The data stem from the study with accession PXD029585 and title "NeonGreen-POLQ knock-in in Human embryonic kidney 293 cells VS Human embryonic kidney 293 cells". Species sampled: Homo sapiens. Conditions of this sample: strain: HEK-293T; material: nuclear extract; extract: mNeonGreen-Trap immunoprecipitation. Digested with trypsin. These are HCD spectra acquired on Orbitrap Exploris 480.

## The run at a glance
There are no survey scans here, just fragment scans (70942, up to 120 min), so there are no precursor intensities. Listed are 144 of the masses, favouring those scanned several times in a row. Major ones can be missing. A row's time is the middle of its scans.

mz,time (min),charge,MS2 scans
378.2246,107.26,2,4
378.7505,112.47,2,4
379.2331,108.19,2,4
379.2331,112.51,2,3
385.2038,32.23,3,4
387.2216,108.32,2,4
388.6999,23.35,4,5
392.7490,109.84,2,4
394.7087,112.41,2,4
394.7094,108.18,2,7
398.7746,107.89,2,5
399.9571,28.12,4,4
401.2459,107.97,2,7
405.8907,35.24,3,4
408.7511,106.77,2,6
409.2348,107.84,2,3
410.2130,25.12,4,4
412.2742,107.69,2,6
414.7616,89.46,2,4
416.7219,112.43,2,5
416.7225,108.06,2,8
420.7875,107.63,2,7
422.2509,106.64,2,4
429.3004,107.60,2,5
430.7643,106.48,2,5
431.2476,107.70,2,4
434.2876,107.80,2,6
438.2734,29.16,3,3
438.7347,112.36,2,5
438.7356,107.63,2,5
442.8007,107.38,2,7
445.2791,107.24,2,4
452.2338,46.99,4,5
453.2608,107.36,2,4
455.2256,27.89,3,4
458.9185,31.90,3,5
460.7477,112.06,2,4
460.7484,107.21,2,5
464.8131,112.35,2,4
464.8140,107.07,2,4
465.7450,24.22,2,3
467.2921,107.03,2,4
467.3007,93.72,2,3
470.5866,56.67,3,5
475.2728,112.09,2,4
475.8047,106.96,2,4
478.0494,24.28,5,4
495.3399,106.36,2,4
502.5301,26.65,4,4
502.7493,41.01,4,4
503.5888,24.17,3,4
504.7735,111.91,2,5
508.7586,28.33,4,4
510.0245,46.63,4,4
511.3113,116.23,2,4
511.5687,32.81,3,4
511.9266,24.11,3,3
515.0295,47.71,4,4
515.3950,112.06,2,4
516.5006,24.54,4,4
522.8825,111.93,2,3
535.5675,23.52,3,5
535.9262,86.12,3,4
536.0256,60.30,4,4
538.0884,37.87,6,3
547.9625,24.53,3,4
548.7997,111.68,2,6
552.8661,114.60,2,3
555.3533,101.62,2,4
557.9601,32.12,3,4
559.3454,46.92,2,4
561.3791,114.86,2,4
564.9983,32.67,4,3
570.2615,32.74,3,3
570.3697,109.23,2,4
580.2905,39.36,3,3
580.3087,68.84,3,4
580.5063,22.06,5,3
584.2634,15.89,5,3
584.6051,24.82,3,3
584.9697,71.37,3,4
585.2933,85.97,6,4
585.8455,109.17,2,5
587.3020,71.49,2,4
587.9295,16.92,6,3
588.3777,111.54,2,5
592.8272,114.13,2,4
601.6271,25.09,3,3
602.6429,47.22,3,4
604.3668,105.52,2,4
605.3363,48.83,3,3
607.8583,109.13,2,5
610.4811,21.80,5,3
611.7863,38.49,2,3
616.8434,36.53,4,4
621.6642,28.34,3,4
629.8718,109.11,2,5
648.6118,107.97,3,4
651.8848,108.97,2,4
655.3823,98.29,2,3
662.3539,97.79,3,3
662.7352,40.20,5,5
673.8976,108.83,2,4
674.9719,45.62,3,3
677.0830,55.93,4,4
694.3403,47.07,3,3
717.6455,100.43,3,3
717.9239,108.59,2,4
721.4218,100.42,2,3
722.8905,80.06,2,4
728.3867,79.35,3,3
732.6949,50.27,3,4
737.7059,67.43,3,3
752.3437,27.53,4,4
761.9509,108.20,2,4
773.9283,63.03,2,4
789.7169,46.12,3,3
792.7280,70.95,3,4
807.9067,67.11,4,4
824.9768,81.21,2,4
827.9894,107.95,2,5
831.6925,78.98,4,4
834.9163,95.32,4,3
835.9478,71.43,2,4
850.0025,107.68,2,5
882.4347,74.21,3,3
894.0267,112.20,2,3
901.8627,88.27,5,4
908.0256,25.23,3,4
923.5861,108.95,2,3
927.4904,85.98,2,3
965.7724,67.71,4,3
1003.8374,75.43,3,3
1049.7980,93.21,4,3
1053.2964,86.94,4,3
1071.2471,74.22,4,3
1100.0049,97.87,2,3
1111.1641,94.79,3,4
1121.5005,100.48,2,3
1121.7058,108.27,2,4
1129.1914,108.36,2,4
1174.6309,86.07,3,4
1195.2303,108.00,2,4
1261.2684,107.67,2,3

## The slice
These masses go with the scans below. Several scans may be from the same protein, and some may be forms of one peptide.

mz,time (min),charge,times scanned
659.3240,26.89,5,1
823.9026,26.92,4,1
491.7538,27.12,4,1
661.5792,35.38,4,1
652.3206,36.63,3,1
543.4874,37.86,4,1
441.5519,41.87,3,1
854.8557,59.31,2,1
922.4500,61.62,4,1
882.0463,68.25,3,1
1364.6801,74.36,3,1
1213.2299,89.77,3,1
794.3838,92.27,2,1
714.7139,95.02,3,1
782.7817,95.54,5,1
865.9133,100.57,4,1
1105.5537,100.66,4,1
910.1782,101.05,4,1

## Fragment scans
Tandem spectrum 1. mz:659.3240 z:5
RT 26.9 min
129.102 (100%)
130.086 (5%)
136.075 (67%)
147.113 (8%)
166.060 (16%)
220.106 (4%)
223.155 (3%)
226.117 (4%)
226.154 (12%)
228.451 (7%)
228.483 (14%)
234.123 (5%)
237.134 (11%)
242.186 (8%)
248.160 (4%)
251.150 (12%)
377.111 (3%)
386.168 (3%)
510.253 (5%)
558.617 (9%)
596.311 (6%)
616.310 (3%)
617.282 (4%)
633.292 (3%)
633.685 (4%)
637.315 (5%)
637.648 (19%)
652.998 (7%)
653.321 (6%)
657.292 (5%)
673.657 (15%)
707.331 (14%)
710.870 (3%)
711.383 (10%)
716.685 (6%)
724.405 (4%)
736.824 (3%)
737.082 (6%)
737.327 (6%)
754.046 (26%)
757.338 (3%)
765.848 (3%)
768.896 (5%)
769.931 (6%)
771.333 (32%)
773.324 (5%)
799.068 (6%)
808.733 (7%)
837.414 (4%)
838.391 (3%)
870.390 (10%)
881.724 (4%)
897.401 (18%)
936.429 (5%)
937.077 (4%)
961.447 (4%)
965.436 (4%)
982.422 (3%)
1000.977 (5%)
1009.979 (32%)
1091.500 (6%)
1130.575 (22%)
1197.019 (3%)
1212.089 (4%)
Peak annotations: y1-H2O 129.10 | y1-NH3 130.09 | imm(Y) 136.08 | y1 147.11 | b2 242.19 | y2 248.16 | internal NM[Oxidation]D 377.11 | y6^2 386.17 | y4 510.25 | y5 657.29 | y6-CH4SO 707.33 | b20^3 754.05 | y6 771.33 | y7 870.39 | b20^2 1130.58 | b21^2 1212.09
Sequence: IKPKPQKPTHEQREADSSSDYVNM[Oxidation]DFTK, 90%
From: Insulin receptor substrate 4 (IRS4, O14654)

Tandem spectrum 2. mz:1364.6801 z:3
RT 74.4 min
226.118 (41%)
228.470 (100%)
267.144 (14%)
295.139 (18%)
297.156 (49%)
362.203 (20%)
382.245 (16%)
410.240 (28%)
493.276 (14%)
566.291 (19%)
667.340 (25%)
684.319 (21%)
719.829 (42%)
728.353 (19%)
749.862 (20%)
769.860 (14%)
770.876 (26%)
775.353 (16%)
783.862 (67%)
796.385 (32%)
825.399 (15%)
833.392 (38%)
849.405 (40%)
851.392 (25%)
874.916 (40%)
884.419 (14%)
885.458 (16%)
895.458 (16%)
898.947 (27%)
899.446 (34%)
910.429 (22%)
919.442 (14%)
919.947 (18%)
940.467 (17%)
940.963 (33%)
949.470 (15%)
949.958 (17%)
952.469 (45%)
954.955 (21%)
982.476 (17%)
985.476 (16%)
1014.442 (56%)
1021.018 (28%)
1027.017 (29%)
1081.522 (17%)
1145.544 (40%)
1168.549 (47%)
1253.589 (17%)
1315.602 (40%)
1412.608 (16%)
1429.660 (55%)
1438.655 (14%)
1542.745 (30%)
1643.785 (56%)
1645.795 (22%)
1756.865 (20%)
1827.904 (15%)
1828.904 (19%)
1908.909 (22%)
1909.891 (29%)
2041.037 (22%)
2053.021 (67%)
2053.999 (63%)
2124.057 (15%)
Peak annotations: -
Sequence: not identified

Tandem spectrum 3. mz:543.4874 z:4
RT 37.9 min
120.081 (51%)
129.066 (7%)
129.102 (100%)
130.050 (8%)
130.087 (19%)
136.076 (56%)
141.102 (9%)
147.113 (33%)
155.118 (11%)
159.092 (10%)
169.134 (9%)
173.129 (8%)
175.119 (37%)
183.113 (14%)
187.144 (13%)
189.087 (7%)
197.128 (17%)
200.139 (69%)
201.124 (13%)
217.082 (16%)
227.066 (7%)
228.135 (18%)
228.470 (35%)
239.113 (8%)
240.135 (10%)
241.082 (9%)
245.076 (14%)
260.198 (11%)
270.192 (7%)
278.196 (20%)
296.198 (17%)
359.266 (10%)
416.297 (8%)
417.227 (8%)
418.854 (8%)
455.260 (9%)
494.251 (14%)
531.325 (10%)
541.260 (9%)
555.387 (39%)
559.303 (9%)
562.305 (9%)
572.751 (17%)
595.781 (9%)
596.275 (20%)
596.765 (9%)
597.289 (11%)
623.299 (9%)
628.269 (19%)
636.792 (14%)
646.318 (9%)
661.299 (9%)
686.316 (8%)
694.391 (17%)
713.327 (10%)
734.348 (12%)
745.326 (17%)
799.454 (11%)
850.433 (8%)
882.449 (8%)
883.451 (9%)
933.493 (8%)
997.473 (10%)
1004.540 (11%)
Peak annotations: imm(F) 120.08 | imm(Y) 136.08 | y1 175.12 | y4-NH3 541.26 | y10^2 572.75 | y11-NH3^2 628.27 | y11^2 636.79 | y5 661.30 | y12^2 686.32 | y6-CH4SO 734.35
Sequence: YGDSEFTVQSTTGHCVHM[Oxidation]R, 90%
From: Heterogeneous nuclear ribonucleoprotein F (HNRNPF, P52597)
Probably mixed in: NLASEKQQM[Oxidation]GADGMYDKLR, 4+, precursor 543.51. Ions: b2 228.14 | y3 416.30 | y4 531.33 | y5 694.39 | y7 882.45 | y8 997.47

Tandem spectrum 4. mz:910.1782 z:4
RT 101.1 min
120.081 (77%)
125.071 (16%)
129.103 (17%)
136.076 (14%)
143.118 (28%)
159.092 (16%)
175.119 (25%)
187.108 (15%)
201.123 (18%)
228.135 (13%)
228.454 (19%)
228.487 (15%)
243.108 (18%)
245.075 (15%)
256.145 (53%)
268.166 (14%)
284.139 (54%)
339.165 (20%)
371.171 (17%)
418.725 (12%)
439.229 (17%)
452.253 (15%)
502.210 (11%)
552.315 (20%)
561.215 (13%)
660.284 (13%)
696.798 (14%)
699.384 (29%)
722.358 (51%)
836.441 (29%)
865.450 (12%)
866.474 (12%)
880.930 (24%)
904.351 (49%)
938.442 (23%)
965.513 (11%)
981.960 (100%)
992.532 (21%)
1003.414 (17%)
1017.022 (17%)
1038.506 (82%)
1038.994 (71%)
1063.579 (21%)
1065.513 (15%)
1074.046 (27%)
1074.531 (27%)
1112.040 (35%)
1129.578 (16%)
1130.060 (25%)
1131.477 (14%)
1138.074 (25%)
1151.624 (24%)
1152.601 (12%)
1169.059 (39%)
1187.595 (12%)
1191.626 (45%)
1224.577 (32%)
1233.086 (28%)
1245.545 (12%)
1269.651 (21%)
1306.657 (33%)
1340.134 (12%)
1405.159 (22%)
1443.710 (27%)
Peak annotations: imm(F) 120.08 | imm(Y) 136.08 | a2 143.12 | imm(W) 159.09 | y1 175.12 | internal SV 187.11 | internal LS 201.12 | internal VQ 228.14 | internal QN 243.11 | internal ED 245.08 | internal PW-CO 256.15 | b3 268.17 | internal PW 284.14 | internal PWS 371.17 | y6^2 418.73 | y3 439.23 | y4 552.32 | internal PWSCS 561.22 | internal PWSCSV 660.28 | y5 699.38 | y13^2 722.36 | y6 836.44 | y16^2 880.93 | y17^2 938.44 | y18^2 981.96 | y8 992.53 | y19^2 1038.51 | y9 1063.58 | y20^2 1112.04 | y21^2 1169.06 | y11 1191.63 | y22-NH3^2 1224.58 | y22^2 1233.09 | y12 1306.66 | y24^2 1340.13 | y13 1443.71
Sequence: GLPWSCSVEDVQNFLSDCTIHDGAAGVHFIYTR, 99%
From: Heterogeneous nuclear ribonucleoprotein F (HNRNPF, P52597)

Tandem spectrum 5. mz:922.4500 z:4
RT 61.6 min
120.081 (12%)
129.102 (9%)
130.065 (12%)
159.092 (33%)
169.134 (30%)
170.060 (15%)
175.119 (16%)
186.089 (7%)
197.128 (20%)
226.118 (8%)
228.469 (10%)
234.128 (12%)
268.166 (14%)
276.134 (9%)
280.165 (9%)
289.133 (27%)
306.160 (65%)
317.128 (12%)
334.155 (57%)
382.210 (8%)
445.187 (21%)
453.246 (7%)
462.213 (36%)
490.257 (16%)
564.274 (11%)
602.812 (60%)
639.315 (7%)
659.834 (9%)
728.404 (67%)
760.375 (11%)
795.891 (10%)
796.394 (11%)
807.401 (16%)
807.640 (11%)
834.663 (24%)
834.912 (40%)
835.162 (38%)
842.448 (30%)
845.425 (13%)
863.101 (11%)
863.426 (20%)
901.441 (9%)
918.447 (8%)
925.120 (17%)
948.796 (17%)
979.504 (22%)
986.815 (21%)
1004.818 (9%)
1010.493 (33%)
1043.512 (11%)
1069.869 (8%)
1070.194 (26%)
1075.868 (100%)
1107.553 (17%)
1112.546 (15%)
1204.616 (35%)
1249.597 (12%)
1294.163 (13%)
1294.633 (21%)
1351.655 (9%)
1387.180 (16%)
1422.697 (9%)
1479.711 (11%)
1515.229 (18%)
Peak annotations: imm(F) 120.08 | imm(W) 159.09 | internal PV-CO 169.13 | y1 175.12 | internal AN 186.09 | internal PV 197.13 | internal QP 226.12 | internal PVA 268.17 | internal FQ 276.13 | a2 306.16 | b2 334.16 | internal PVAN 382.21 | b3-NH3 445.19 | internal PVANA 453.25 | b3 462.21 | y9^2 490.26 | y12^2 602.81 | y13^2 659.83 | y7 728.40 | y16^2 760.38 | y17^2 795.89 | y25^3 796.39 | y8 842.45 | y18^2 845.43 | y27^3 863.10 | y28^3 901.44 | y29^3 925.12 | y30^3 948.80 | y9 979.50 | y31^3 986.82 | y32^3 1010.49 | y33^3 1043.51 | y34^3 1075.87 | y11 1107.55 | y12 1204.62 | y28^2 1351.66 | y29^2 1387.18 | y30^2 1422.70 | y31^2 1479.71 | y32^2 1515.23
Sequence: WFQPVANAADAEAVRGAQDVAGGSNPGAHNPSANLAR, 99%
From: Insulin receptor substrate 4 (IRS4, O14654)

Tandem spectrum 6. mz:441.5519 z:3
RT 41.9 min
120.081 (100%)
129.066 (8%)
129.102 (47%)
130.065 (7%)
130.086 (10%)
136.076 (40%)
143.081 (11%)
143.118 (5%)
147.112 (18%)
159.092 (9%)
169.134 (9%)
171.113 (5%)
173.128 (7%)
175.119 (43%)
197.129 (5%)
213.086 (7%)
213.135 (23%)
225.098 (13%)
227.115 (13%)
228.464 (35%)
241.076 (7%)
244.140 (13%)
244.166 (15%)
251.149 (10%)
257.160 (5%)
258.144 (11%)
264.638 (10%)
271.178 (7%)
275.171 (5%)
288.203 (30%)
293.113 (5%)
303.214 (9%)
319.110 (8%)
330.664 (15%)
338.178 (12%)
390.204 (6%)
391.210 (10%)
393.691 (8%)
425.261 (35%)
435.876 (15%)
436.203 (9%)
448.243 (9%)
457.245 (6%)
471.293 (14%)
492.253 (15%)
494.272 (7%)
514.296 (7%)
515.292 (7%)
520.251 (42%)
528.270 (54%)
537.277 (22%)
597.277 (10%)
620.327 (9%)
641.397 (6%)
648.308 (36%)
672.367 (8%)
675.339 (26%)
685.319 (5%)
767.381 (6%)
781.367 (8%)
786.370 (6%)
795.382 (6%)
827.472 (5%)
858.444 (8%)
Peak annotations: imm(F) 120.08 | y1 175.12 | y3^2 213.14 | b2-NH3 227.12 | internal CH 241.08 | b2 244.14 | internal HL 251.15 | y4^2 264.64 | y2-NH3 271.18 | y2 288.20 | y5^2 338.18 | b3 391.21 | y6-NH3^2 393.69 | y3 425.26 | precursor-NH3^3 435.88 | a4 492.25 | b4 520.25 | y4 528.27 | b5 648.31 | y5 675.34 | a6 767.38 | y6-NH3 786.37 | b6 795.38
Sequence: SRFEQFCHLR, 99%
From: Insulin receptor substrate 4 (IRS4, O14654)

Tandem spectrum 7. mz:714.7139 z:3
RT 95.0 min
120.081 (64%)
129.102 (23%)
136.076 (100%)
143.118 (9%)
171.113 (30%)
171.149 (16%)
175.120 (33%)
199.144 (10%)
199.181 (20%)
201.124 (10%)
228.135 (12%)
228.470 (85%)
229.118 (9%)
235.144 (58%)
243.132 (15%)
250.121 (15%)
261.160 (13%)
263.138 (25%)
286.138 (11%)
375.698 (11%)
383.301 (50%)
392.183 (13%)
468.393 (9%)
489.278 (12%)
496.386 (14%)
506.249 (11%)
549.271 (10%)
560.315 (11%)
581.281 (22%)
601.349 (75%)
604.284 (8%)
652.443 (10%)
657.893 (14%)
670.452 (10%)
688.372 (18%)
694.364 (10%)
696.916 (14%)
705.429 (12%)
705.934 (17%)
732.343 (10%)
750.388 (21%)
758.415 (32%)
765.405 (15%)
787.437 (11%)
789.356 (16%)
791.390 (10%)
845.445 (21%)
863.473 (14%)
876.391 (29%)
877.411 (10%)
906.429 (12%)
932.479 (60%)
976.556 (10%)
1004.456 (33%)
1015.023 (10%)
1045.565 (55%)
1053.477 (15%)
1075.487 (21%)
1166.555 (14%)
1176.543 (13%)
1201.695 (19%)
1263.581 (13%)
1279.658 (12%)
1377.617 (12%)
Peak annotations: imm(F) 120.08 | y1-H2O 129.10 | a2 143.12 | b2 171.11 | y2 250.12 | b8^2 375.70 | y5 549.27 | b8 750.39 | y13^2 765.41 | y7 791.39 | b9 863.47 | y8 906.43 | b10 976.56 | y19^2 1015.02 | y11 1279.66
Sequence: LGANSGLHIIIFDEIDAICK, 99%
From: Vesicle-fusing ATPase (NSF, P46459)
Probably mixed in: YVELFLNSTAGASGGAYEHR, 3+, precursor 714.68. Ions: y1 175.12 | b2 263.14 | b3 392.18 | y4 604.28 | y6 732.34 | y8 876.39 | y10 1004.46 | y11 1075.49 | y12 1176.54 | y14 1377.62

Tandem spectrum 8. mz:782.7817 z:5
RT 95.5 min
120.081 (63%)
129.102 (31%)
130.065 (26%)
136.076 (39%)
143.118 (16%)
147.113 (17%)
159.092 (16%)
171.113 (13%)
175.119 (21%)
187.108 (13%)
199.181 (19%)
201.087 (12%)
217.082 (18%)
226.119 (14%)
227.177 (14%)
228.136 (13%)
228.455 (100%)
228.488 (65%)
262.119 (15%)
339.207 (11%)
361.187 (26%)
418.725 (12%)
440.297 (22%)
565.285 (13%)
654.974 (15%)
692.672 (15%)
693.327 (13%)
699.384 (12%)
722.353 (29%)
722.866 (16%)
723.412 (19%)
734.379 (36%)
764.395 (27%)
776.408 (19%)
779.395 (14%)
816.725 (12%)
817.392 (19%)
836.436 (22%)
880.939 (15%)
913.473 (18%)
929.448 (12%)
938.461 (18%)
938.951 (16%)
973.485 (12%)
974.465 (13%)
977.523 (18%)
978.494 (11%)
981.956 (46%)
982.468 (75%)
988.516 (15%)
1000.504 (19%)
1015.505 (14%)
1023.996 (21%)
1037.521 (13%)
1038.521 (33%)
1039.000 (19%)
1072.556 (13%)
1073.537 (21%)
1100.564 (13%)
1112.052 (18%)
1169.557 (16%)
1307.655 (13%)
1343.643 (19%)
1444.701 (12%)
Peak annotations: imm(F) 120.08 | imm(Y) 136.08 | imm(W) 159.09 | y1 175.12 | internal AGV 228.14 | y6^2 418.73 | b4 440.30 | y18^3 654.97 | y19^3 692.67 | y5 699.38 | y13^2 722.35 | y6 836.44 | y16^2 880.94 | b8 913.47 | y17-H2O^2 929.45 | y17^2 938.46 | y18^2 981.96 | b9 1000.50 | y19^2 1038.52 | y20^2 1112.05 | b12 1343.64
Sequence: LRGLPWSCSVEDVQNFLSDCTIHDGAAGVHFIYTR isolated at M+3, 70%; or LRGLPWSCSVEDVQN[Deamidated]FLSDCTIHDGAAGVHFIYTR isolated at M+2, 20%
The extra dalton could be deamidation or an isotope peak.
From: Heterogeneous nuclear ribonucleoprotein F (HNRNPF, P52597)

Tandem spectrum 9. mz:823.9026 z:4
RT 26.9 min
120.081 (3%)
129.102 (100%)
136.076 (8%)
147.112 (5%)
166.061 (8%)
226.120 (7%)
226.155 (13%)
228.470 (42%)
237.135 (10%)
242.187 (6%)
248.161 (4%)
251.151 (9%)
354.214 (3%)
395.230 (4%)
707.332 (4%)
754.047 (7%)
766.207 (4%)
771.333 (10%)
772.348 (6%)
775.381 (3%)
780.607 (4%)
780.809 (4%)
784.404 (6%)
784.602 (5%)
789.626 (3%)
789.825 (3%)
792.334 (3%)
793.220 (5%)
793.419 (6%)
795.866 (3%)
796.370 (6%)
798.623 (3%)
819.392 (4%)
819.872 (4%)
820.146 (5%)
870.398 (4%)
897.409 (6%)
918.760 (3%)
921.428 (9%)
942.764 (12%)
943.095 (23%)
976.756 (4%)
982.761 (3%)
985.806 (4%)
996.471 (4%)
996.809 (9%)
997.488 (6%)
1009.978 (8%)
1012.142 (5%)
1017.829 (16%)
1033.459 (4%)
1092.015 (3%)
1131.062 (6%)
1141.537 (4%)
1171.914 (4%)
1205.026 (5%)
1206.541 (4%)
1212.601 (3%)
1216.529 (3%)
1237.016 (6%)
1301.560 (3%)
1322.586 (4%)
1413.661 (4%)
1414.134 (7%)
Same neutral mass as scan 1, at another charge and at about the same time. Shared peaks include scan 1's b2, b20^3, y1, y2, y6 and y7.
Peak annotations: imm(F) 120.08 | y1-H2O 129.10 | imm(Y) 136.08 | y1 147.11 | b2 242.19 | y2 248.16 | y3 395.23 | y6-CH4SO 707.33 | b20^3 754.05 | y6 771.33 | y14-NH3^2 789.83 | precursor-H2O^4 819.39 | y7 870.40 | y24^3 942.76 | y24^3 M+1 943.10 | y8 1033.46 | y21-CH4SO^2 1205.03 | y21^2 1237.02 | y24^2 1413.66
Sequence: IKPKPQKPTHEQREADSSSDYVNM[Oxidation]DFTK, 90%
From: Insulin receptor substrate 4 (IRS4, O14654)

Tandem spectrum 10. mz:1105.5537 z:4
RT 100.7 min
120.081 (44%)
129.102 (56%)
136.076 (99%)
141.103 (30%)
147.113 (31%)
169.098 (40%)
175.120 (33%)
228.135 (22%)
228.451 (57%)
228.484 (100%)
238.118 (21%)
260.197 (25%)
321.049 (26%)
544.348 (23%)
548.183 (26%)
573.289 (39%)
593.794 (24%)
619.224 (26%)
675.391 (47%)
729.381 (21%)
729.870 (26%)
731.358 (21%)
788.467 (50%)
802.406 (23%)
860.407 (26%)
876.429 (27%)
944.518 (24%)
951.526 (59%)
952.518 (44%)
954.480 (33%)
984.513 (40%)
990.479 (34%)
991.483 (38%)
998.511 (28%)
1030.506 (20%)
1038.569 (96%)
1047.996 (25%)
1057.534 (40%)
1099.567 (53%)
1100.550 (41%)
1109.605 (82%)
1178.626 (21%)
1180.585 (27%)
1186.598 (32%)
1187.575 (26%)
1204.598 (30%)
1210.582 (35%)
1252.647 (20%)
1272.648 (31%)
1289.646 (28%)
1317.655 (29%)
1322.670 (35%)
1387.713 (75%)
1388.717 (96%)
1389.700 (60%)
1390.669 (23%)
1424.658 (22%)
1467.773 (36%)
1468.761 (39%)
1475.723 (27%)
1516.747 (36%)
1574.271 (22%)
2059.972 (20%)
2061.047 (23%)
Peak annotations: imm(F) 120.08 | y1-H2O 129.10 | imm(Y) 136.08 | internal PA-CO 141.10 | y1 147.11 | internal PA 169.10 | internal QV 228.14 | y2 260.20 | y5 544.35 | b11-H2O^2 593.79 | y6 675.39 | b7 729.38 | b14-NH3^2 729.87 | y7 788.47 | y8 951.53 | b19^2 1030.51 | y9 1038.57 | b10 1057.53 | y10 1109.61 | b22^2 1178.63 | y21^2 1180.59 | b11-H2O 1186.60 | b11-NH3 1187.58 | b11 1204.60 | y11 1272.65 | b12 1317.66 | b25-NH3^2 1322.67 | y12 1387.71 | b13 1388.72 | b14 1475.72 | y13 1516.75 | b29^2 1574.27
Sequence: AESLQVTRGDFLASLENDIKPAFGTNQEDYASYIMNGIIK, 90%
From: Vesicle-fusing ATPase (NSF, P46459)

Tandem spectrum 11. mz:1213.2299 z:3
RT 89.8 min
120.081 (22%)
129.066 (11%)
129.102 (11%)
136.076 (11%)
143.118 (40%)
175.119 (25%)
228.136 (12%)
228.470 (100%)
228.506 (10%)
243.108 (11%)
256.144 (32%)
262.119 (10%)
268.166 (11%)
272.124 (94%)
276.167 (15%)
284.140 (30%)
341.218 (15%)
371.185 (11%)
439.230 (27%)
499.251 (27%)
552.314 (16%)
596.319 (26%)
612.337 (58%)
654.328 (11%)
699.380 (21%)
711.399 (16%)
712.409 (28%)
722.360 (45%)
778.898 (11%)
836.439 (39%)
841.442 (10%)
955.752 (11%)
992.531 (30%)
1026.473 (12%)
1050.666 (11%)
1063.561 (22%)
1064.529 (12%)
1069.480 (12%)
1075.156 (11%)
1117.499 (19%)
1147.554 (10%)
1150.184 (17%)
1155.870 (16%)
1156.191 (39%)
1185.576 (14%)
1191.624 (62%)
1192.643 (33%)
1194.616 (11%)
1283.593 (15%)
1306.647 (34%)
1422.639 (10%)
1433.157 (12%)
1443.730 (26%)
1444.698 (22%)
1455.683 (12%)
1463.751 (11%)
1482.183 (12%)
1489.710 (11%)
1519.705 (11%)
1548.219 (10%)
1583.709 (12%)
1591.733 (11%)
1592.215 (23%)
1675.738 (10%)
Same neutral mass as scan 4, at another charge, but 11 min earlier. Recurring here: that scan's y5, y6, y8, y9, y11, y12, y13 and y13^2.
Peak annotations: imm(F) 120.08 | imm(Y) 136.08 | a2 143.12 | y1 175.12 | internal AGV 228.14 | b3 268.17 | y2 276.17 | y3 439.23 | y4 552.31 | y11^2 596.32 | y5 699.38 | y13^2 722.36 | y14^2 778.90 | y6 836.44 | y8 992.53 | y9 1063.56 | y11 1191.62 | b12-H2O 1283.59 | y12 1306.65 | y13 1443.73 | y29-H2O^2 1583.71 | b30-NH3^2 1591.73
Sequence: GLPWSCSVEDVQNFLSDCTIHDGAAGVHFIYTR, 90%
From: Heterogeneous nuclear ribonucleoprotein F (HNRNPF, P52597)

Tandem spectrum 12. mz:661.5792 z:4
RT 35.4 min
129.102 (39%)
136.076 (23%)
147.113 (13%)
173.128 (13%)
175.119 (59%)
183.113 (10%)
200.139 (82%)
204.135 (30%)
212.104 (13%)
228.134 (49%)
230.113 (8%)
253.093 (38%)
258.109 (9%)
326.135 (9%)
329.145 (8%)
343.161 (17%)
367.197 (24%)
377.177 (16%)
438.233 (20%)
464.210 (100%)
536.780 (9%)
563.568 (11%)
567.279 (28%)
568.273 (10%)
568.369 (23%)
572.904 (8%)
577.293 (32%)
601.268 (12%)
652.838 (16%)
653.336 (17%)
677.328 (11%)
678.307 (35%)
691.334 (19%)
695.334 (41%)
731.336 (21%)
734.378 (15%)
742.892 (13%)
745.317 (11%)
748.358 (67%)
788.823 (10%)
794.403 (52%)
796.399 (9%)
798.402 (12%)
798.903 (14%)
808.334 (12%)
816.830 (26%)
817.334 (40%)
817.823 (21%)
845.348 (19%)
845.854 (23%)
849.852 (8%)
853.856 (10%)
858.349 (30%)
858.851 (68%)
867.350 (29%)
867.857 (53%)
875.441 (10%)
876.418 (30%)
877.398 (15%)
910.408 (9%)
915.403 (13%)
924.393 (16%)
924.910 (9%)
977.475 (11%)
Peak annotations: y1 175.12 | a2 200.14 | b2 228.13 | b3-NH3 326.14 | b3 343.16 | y3 377.18 | y4 464.21 | y5 577.29 | y6 691.33 | y7-NH3 731.34 | b13^2 734.38 | y7 748.36 | b14^2 798.40 | b14^2 M+1 798.90 | b16-H2O^2 875.44 | y8 876.42
Sequence: NIDPVKNKEINSDQATQGNISSDR, 99%
From: Sister chromatid cohesion protein PDS5 homolog A (PDS5A, Q29RF7)
Probably mixed in: HDKDMEEDRASSSSGTIVQEAYGK, 4+, precursor 660.80. Ions: y1 147.11 | y2 204.14 | b2 253.09 | y3 367.20 | y4 438.23 | y5 567.28 | y6 695.33 | y7 794.40

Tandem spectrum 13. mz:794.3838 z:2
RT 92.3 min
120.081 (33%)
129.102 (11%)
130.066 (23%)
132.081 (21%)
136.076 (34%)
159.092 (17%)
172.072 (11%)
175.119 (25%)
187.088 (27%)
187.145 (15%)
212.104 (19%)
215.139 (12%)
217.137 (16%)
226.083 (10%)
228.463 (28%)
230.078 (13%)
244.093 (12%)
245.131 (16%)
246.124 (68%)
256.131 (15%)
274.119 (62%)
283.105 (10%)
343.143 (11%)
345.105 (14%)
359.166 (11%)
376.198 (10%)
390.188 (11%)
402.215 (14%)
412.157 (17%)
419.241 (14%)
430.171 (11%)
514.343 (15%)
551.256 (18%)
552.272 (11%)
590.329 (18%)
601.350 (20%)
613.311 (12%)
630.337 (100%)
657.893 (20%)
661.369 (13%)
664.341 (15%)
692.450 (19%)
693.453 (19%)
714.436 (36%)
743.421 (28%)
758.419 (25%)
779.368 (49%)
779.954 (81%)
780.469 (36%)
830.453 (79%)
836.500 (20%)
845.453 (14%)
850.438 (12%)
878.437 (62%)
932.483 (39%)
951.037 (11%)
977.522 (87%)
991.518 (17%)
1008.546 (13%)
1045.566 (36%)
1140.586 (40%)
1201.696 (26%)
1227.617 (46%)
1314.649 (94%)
Peak annotations: imm(F) 120.08 | imm(Y) 136.08 | imm(W) 159.09 | y1 175.12 | internal PN 212.10 | internal PF 245.13 | a2 246.12 | b2 274.12 | b3-H2O 343.14 | y3-NH3 402.22 | y3 419.24 | b4-H2O 430.17 | y5-NH3 613.31 | y5 630.34 | y6 743.42 | y7 830.45 | y8 977.52 | y9 1140.59 | y10 1227.62 | y11 1314.65
Sequence: SWSSYFSLPNPFR, 99%
From: Insulin receptor substrate 4 (IRS4, O14654)

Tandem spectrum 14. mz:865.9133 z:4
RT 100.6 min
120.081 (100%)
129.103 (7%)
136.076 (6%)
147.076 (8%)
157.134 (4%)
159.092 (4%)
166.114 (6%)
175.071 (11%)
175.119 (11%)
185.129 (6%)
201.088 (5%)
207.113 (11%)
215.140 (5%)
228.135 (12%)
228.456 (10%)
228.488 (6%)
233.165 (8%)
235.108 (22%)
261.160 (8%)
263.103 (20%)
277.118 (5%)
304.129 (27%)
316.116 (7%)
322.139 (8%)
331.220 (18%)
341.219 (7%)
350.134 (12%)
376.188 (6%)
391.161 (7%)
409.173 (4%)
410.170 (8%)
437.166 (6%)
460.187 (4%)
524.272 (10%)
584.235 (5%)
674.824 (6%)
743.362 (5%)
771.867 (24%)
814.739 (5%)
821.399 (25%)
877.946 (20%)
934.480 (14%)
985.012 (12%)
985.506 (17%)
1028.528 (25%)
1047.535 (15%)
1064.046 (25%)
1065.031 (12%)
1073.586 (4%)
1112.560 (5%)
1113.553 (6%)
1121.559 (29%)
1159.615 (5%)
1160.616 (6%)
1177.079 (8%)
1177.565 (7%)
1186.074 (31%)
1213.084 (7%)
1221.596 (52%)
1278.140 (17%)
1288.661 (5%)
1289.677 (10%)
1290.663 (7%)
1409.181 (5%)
Peak annotations: -
Sequence: no reliable match

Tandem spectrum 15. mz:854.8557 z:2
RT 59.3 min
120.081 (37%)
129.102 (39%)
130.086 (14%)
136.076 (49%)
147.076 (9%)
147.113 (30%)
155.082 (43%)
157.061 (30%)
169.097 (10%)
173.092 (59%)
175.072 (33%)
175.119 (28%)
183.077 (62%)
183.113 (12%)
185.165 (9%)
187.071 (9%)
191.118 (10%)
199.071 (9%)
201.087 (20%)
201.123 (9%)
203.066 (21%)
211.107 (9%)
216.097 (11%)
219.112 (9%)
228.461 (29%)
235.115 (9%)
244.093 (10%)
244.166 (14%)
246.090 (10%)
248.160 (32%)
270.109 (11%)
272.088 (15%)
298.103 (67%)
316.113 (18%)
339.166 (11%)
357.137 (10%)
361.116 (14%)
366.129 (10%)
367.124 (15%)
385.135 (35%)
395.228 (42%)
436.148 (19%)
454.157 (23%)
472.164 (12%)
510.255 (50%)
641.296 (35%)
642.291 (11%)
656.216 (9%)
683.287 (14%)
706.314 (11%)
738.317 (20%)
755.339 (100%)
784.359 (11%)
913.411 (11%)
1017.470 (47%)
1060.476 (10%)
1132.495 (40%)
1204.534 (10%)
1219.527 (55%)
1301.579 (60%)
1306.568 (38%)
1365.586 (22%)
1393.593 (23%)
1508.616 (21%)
Relative to scan 9, the neutral mass is about 1583.88 Da lighter. Shared peaks include scan 9's y1, y2 and y3.
Peak annotations: imm(F) 120.08 | y1-H2O 129.10 | y1-NH3 130.09 | imm(Y) 136.08 | internal SS-CO 147.08 | y1 147.11 | internal SS-H2O 157.06 | a2 173.09 | internal SS 175.07 | b2-H2O 183.08 | internal AD 187.07 | b2 201.09 | internal DS 203.07 | internal NM 246.09 | y2 248.16 | b3-H2O 298.10 | b3 316.11 | internal NMD 361.12 | internal SDY 366.13 | b4-H2O 385.14 | y3 395.23 | b5-H2O 472.16 | y4 510.26 | y5 641.30 | y6-NH3 738.32 | y6 755.34 | y8 1017.47 | y9 1132.50 | y10 1219.53 | y11 1306.57 | y12 1393.59 | y13 1508.62
Sequence: EADSSSDYVNMDFTK, 99%
From: Insulin receptor substrate 4 (IRS4, O14654)

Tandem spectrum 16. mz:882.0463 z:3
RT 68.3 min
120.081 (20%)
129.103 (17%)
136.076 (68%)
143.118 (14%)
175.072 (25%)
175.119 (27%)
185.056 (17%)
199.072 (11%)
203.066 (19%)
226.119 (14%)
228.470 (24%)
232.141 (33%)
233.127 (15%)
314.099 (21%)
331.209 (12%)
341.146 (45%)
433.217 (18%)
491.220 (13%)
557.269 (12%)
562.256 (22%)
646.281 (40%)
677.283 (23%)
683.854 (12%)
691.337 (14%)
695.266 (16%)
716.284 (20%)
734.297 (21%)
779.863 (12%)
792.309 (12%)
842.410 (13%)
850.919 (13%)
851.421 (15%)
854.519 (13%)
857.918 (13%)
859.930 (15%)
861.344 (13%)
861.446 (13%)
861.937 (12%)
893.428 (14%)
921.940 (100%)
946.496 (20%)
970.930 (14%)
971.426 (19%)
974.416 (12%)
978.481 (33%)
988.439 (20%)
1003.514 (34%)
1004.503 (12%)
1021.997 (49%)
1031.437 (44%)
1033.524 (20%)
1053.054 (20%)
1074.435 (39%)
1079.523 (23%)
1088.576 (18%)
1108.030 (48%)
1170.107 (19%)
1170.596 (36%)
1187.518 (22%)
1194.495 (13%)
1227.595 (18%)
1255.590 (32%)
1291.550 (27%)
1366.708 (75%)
Peak annotations: imm(Y) 136.08 | a2 175.07 | y1 175.12 | b2-H2O 185.06 | b2 203.07 | y2 232.14 | b3-H2O 314.10 | y5 433.22 | y6 562.26 | y13-H3PO4^2 646.28 | y7 677.28 | y13^2 695.27 | y16-H3PO4^2 779.86 | y8 792.31 | y17-H3PO4^2 857.92 | y9-H3PO4 861.34 | y18-H3PO4^2 893.43 | y19-H3PO4^2 921.94 | y19^2 970.93 | y19^2 M+1 971.43 | y10-H3PO4 974.42 | y20-H3PO4^2 978.48 | b10 988.44 | y21-H3PO4^2 1022.00 | y11-H3PO4 1031.44 | y22-H3PO4^2 1079.52 | y23-H3PO4^2 1108.03 | y12-H3PO4 1194.50 | a13 1227.60 | b13 1255.59 | y13-H3PO4 1291.55
Sequence: DSEGDSLGARPGLPYGLS[Phospho]DDESGGGR, 99%
From: Zinc finger protein 513 (ZNF513, Q8N8E2)

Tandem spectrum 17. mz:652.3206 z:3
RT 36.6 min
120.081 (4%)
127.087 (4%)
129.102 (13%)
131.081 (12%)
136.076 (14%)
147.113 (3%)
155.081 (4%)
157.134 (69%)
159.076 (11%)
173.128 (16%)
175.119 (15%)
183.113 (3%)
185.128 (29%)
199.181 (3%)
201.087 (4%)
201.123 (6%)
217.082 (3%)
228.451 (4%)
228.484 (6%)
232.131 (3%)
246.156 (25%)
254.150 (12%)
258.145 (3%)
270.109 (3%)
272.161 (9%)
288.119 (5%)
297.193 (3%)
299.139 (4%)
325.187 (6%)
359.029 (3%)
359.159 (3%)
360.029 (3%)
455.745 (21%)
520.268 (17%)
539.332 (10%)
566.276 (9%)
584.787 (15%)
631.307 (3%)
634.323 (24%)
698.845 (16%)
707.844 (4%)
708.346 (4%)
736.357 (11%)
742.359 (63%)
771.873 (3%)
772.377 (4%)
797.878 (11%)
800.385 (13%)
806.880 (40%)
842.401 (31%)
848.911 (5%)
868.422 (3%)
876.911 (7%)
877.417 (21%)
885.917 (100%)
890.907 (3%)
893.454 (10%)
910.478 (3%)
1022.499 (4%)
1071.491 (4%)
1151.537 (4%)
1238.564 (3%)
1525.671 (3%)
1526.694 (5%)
Peak annotations: internal GP-CO 127.09 | internal SA-CO 131.08 | internal GP 155.08 | a2 157.13 | internal SA 159.08 | internal LS-CO 173.13 | y1 175.12 | internal LS-H2O 183.11 | b2 185.13 | internal AE 201.09 | internal LS 201.12 | internal ES 217.08 | y2 246.16 | b3-H2O 254.15 | internal SAE-H2O 270.11 | b3 272.16 | internal SAE 288.12 | b4-H2O 325.19 | y9^2 455.75 | y10^2 520.27 | y11^2 584.79 | y12^2 634.32 | y13^2 698.85 | y14^2 742.36 | y15-H2O^2 797.88 | y15^2 806.88 | y16^2 842.40 | y17-H2O^2 876.91 | y17^2 885.92 | y9-NH3 893.45 | y9 910.48 | y10-NH3 1022.50 | y11-NH3 1151.54
Sequence: ALSAESEVEEPARGPGEAR, 99%
From: Zinc finger protein 513 (ZNF513, Q8N8E2)

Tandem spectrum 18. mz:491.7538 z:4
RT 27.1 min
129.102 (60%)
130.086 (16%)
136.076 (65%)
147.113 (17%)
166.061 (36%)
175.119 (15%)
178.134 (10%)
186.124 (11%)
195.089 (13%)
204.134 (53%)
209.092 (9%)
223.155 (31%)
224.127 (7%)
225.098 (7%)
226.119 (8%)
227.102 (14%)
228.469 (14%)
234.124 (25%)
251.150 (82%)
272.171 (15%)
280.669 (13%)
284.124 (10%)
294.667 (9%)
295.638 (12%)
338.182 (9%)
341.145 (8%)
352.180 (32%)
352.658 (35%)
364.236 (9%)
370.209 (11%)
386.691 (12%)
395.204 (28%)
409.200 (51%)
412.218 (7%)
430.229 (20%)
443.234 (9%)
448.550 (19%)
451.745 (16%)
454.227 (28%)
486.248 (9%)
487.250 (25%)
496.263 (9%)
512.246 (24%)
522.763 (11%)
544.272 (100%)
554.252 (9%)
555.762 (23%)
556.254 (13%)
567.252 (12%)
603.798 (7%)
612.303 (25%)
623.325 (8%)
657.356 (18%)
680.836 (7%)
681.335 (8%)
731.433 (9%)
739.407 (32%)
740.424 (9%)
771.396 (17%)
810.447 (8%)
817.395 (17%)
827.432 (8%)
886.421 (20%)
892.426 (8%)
Peak annotations: y1-H2O 129.10 | y1-NH3 130.09 | imm(Y) 136.08 | y1 147.11 | a2 186.12 | y6^2 370.21 | y3-H2O 395.20 | y8^2 487.25 | y11-NH3^2 681.34 | y6 739.41 | y7 810.45
Sequence: VNKPM[Oxidation]ELYYAPTKEHK, 90%
From: E3 ubiquitin-protein ligase RING2 (RNF2, Q99496)
Probably mixed in: LHISHDNIGGPEGK, 3+, precursor 491.92. Ions: y2 204.13 | b2 251.15 | b3 364.24 | y4 430.23 | y6 544.27 | y7 657.36 | y8 771.40 | b7 817.40 | y9 886.42

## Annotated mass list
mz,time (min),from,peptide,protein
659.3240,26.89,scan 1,IKPKPQKPTHEQREADSSSDYVNM[Oxidation]DFTK,IRS4
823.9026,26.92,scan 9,IKPKPQKPTHEQREADSSSDYVNM[Oxidation]DFTK,IRS4
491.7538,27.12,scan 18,VNKPM[Oxidation]ELYYAPTKEHK,RNF2
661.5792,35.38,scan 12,NIDPVKNKEINSDQATQGNISSDR,PDS5A
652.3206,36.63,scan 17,ALSAESEVEEPARGPGEAR,ZNF513
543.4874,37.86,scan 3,YGDSEFTVQSTTGHCVHM[Oxidation]R,HNRNPF
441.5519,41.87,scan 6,SRFEQFCHLR,IRS4
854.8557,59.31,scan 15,EADSSSDYVNMDFTK,IRS4
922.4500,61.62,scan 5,WFQPVANAADAEAVRGAQDVAGGSNPGAHNPSANLAR,IRS4
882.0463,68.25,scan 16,DSEGDSLGARPGLPYGLS[Phospho]DDESGGGR,ZNF513
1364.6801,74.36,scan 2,not assigned,-
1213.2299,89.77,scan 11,GLPWSCSVEDVQNFLSDCTIHDGAAGVHFIYTR,HNRNPF
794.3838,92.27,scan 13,SWSSYFSLPNPFR,IRS4
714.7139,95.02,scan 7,LGANSGLHIIIFDEIDAICK,NSF
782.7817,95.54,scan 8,LRGLPWSCSVEDVQNFLSDCTIHDGAAGVHFIYTR isolated at M+3 (uncertain),HNRNPF
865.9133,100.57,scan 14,not assigned,-
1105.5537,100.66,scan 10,AESLQVTRGDFLASLENDIKPAFGTNQEDYASYIMNGIIK,NSF
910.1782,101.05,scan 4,GLPWSCSVEDVQNFLSDCTIHDGAAGVHFIYTR,HNRNPF

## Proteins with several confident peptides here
- Scans 1, 5, 6, 9, 13 and 15: 5 peptides of Insulin receptor substrate 4 (IRS4, O14654). These scans cover residues 375-384, 804-816, 901-928 and 1162-1198 of its 1257 residues.
- Scans 3, 4, 8 and 11: 3 peptides of Heterogeneous nuclear ribonucleoprotein F (HNRNPF, P52597). These scans cover residues 15-49 and 276-294 of its 415 residues.
- Scans 7 and 10: 2 peptides of Vesicle-fusing ATPase (NSF, P46459). These scans cover residues 316-335 and 470-509 of its 744 residues.
- Scans 16 and 17: 2 peptides of Zinc finger protein 513 (ZNF513, Q8N8E2). These scans cover residues 68-112 of its 541 residues.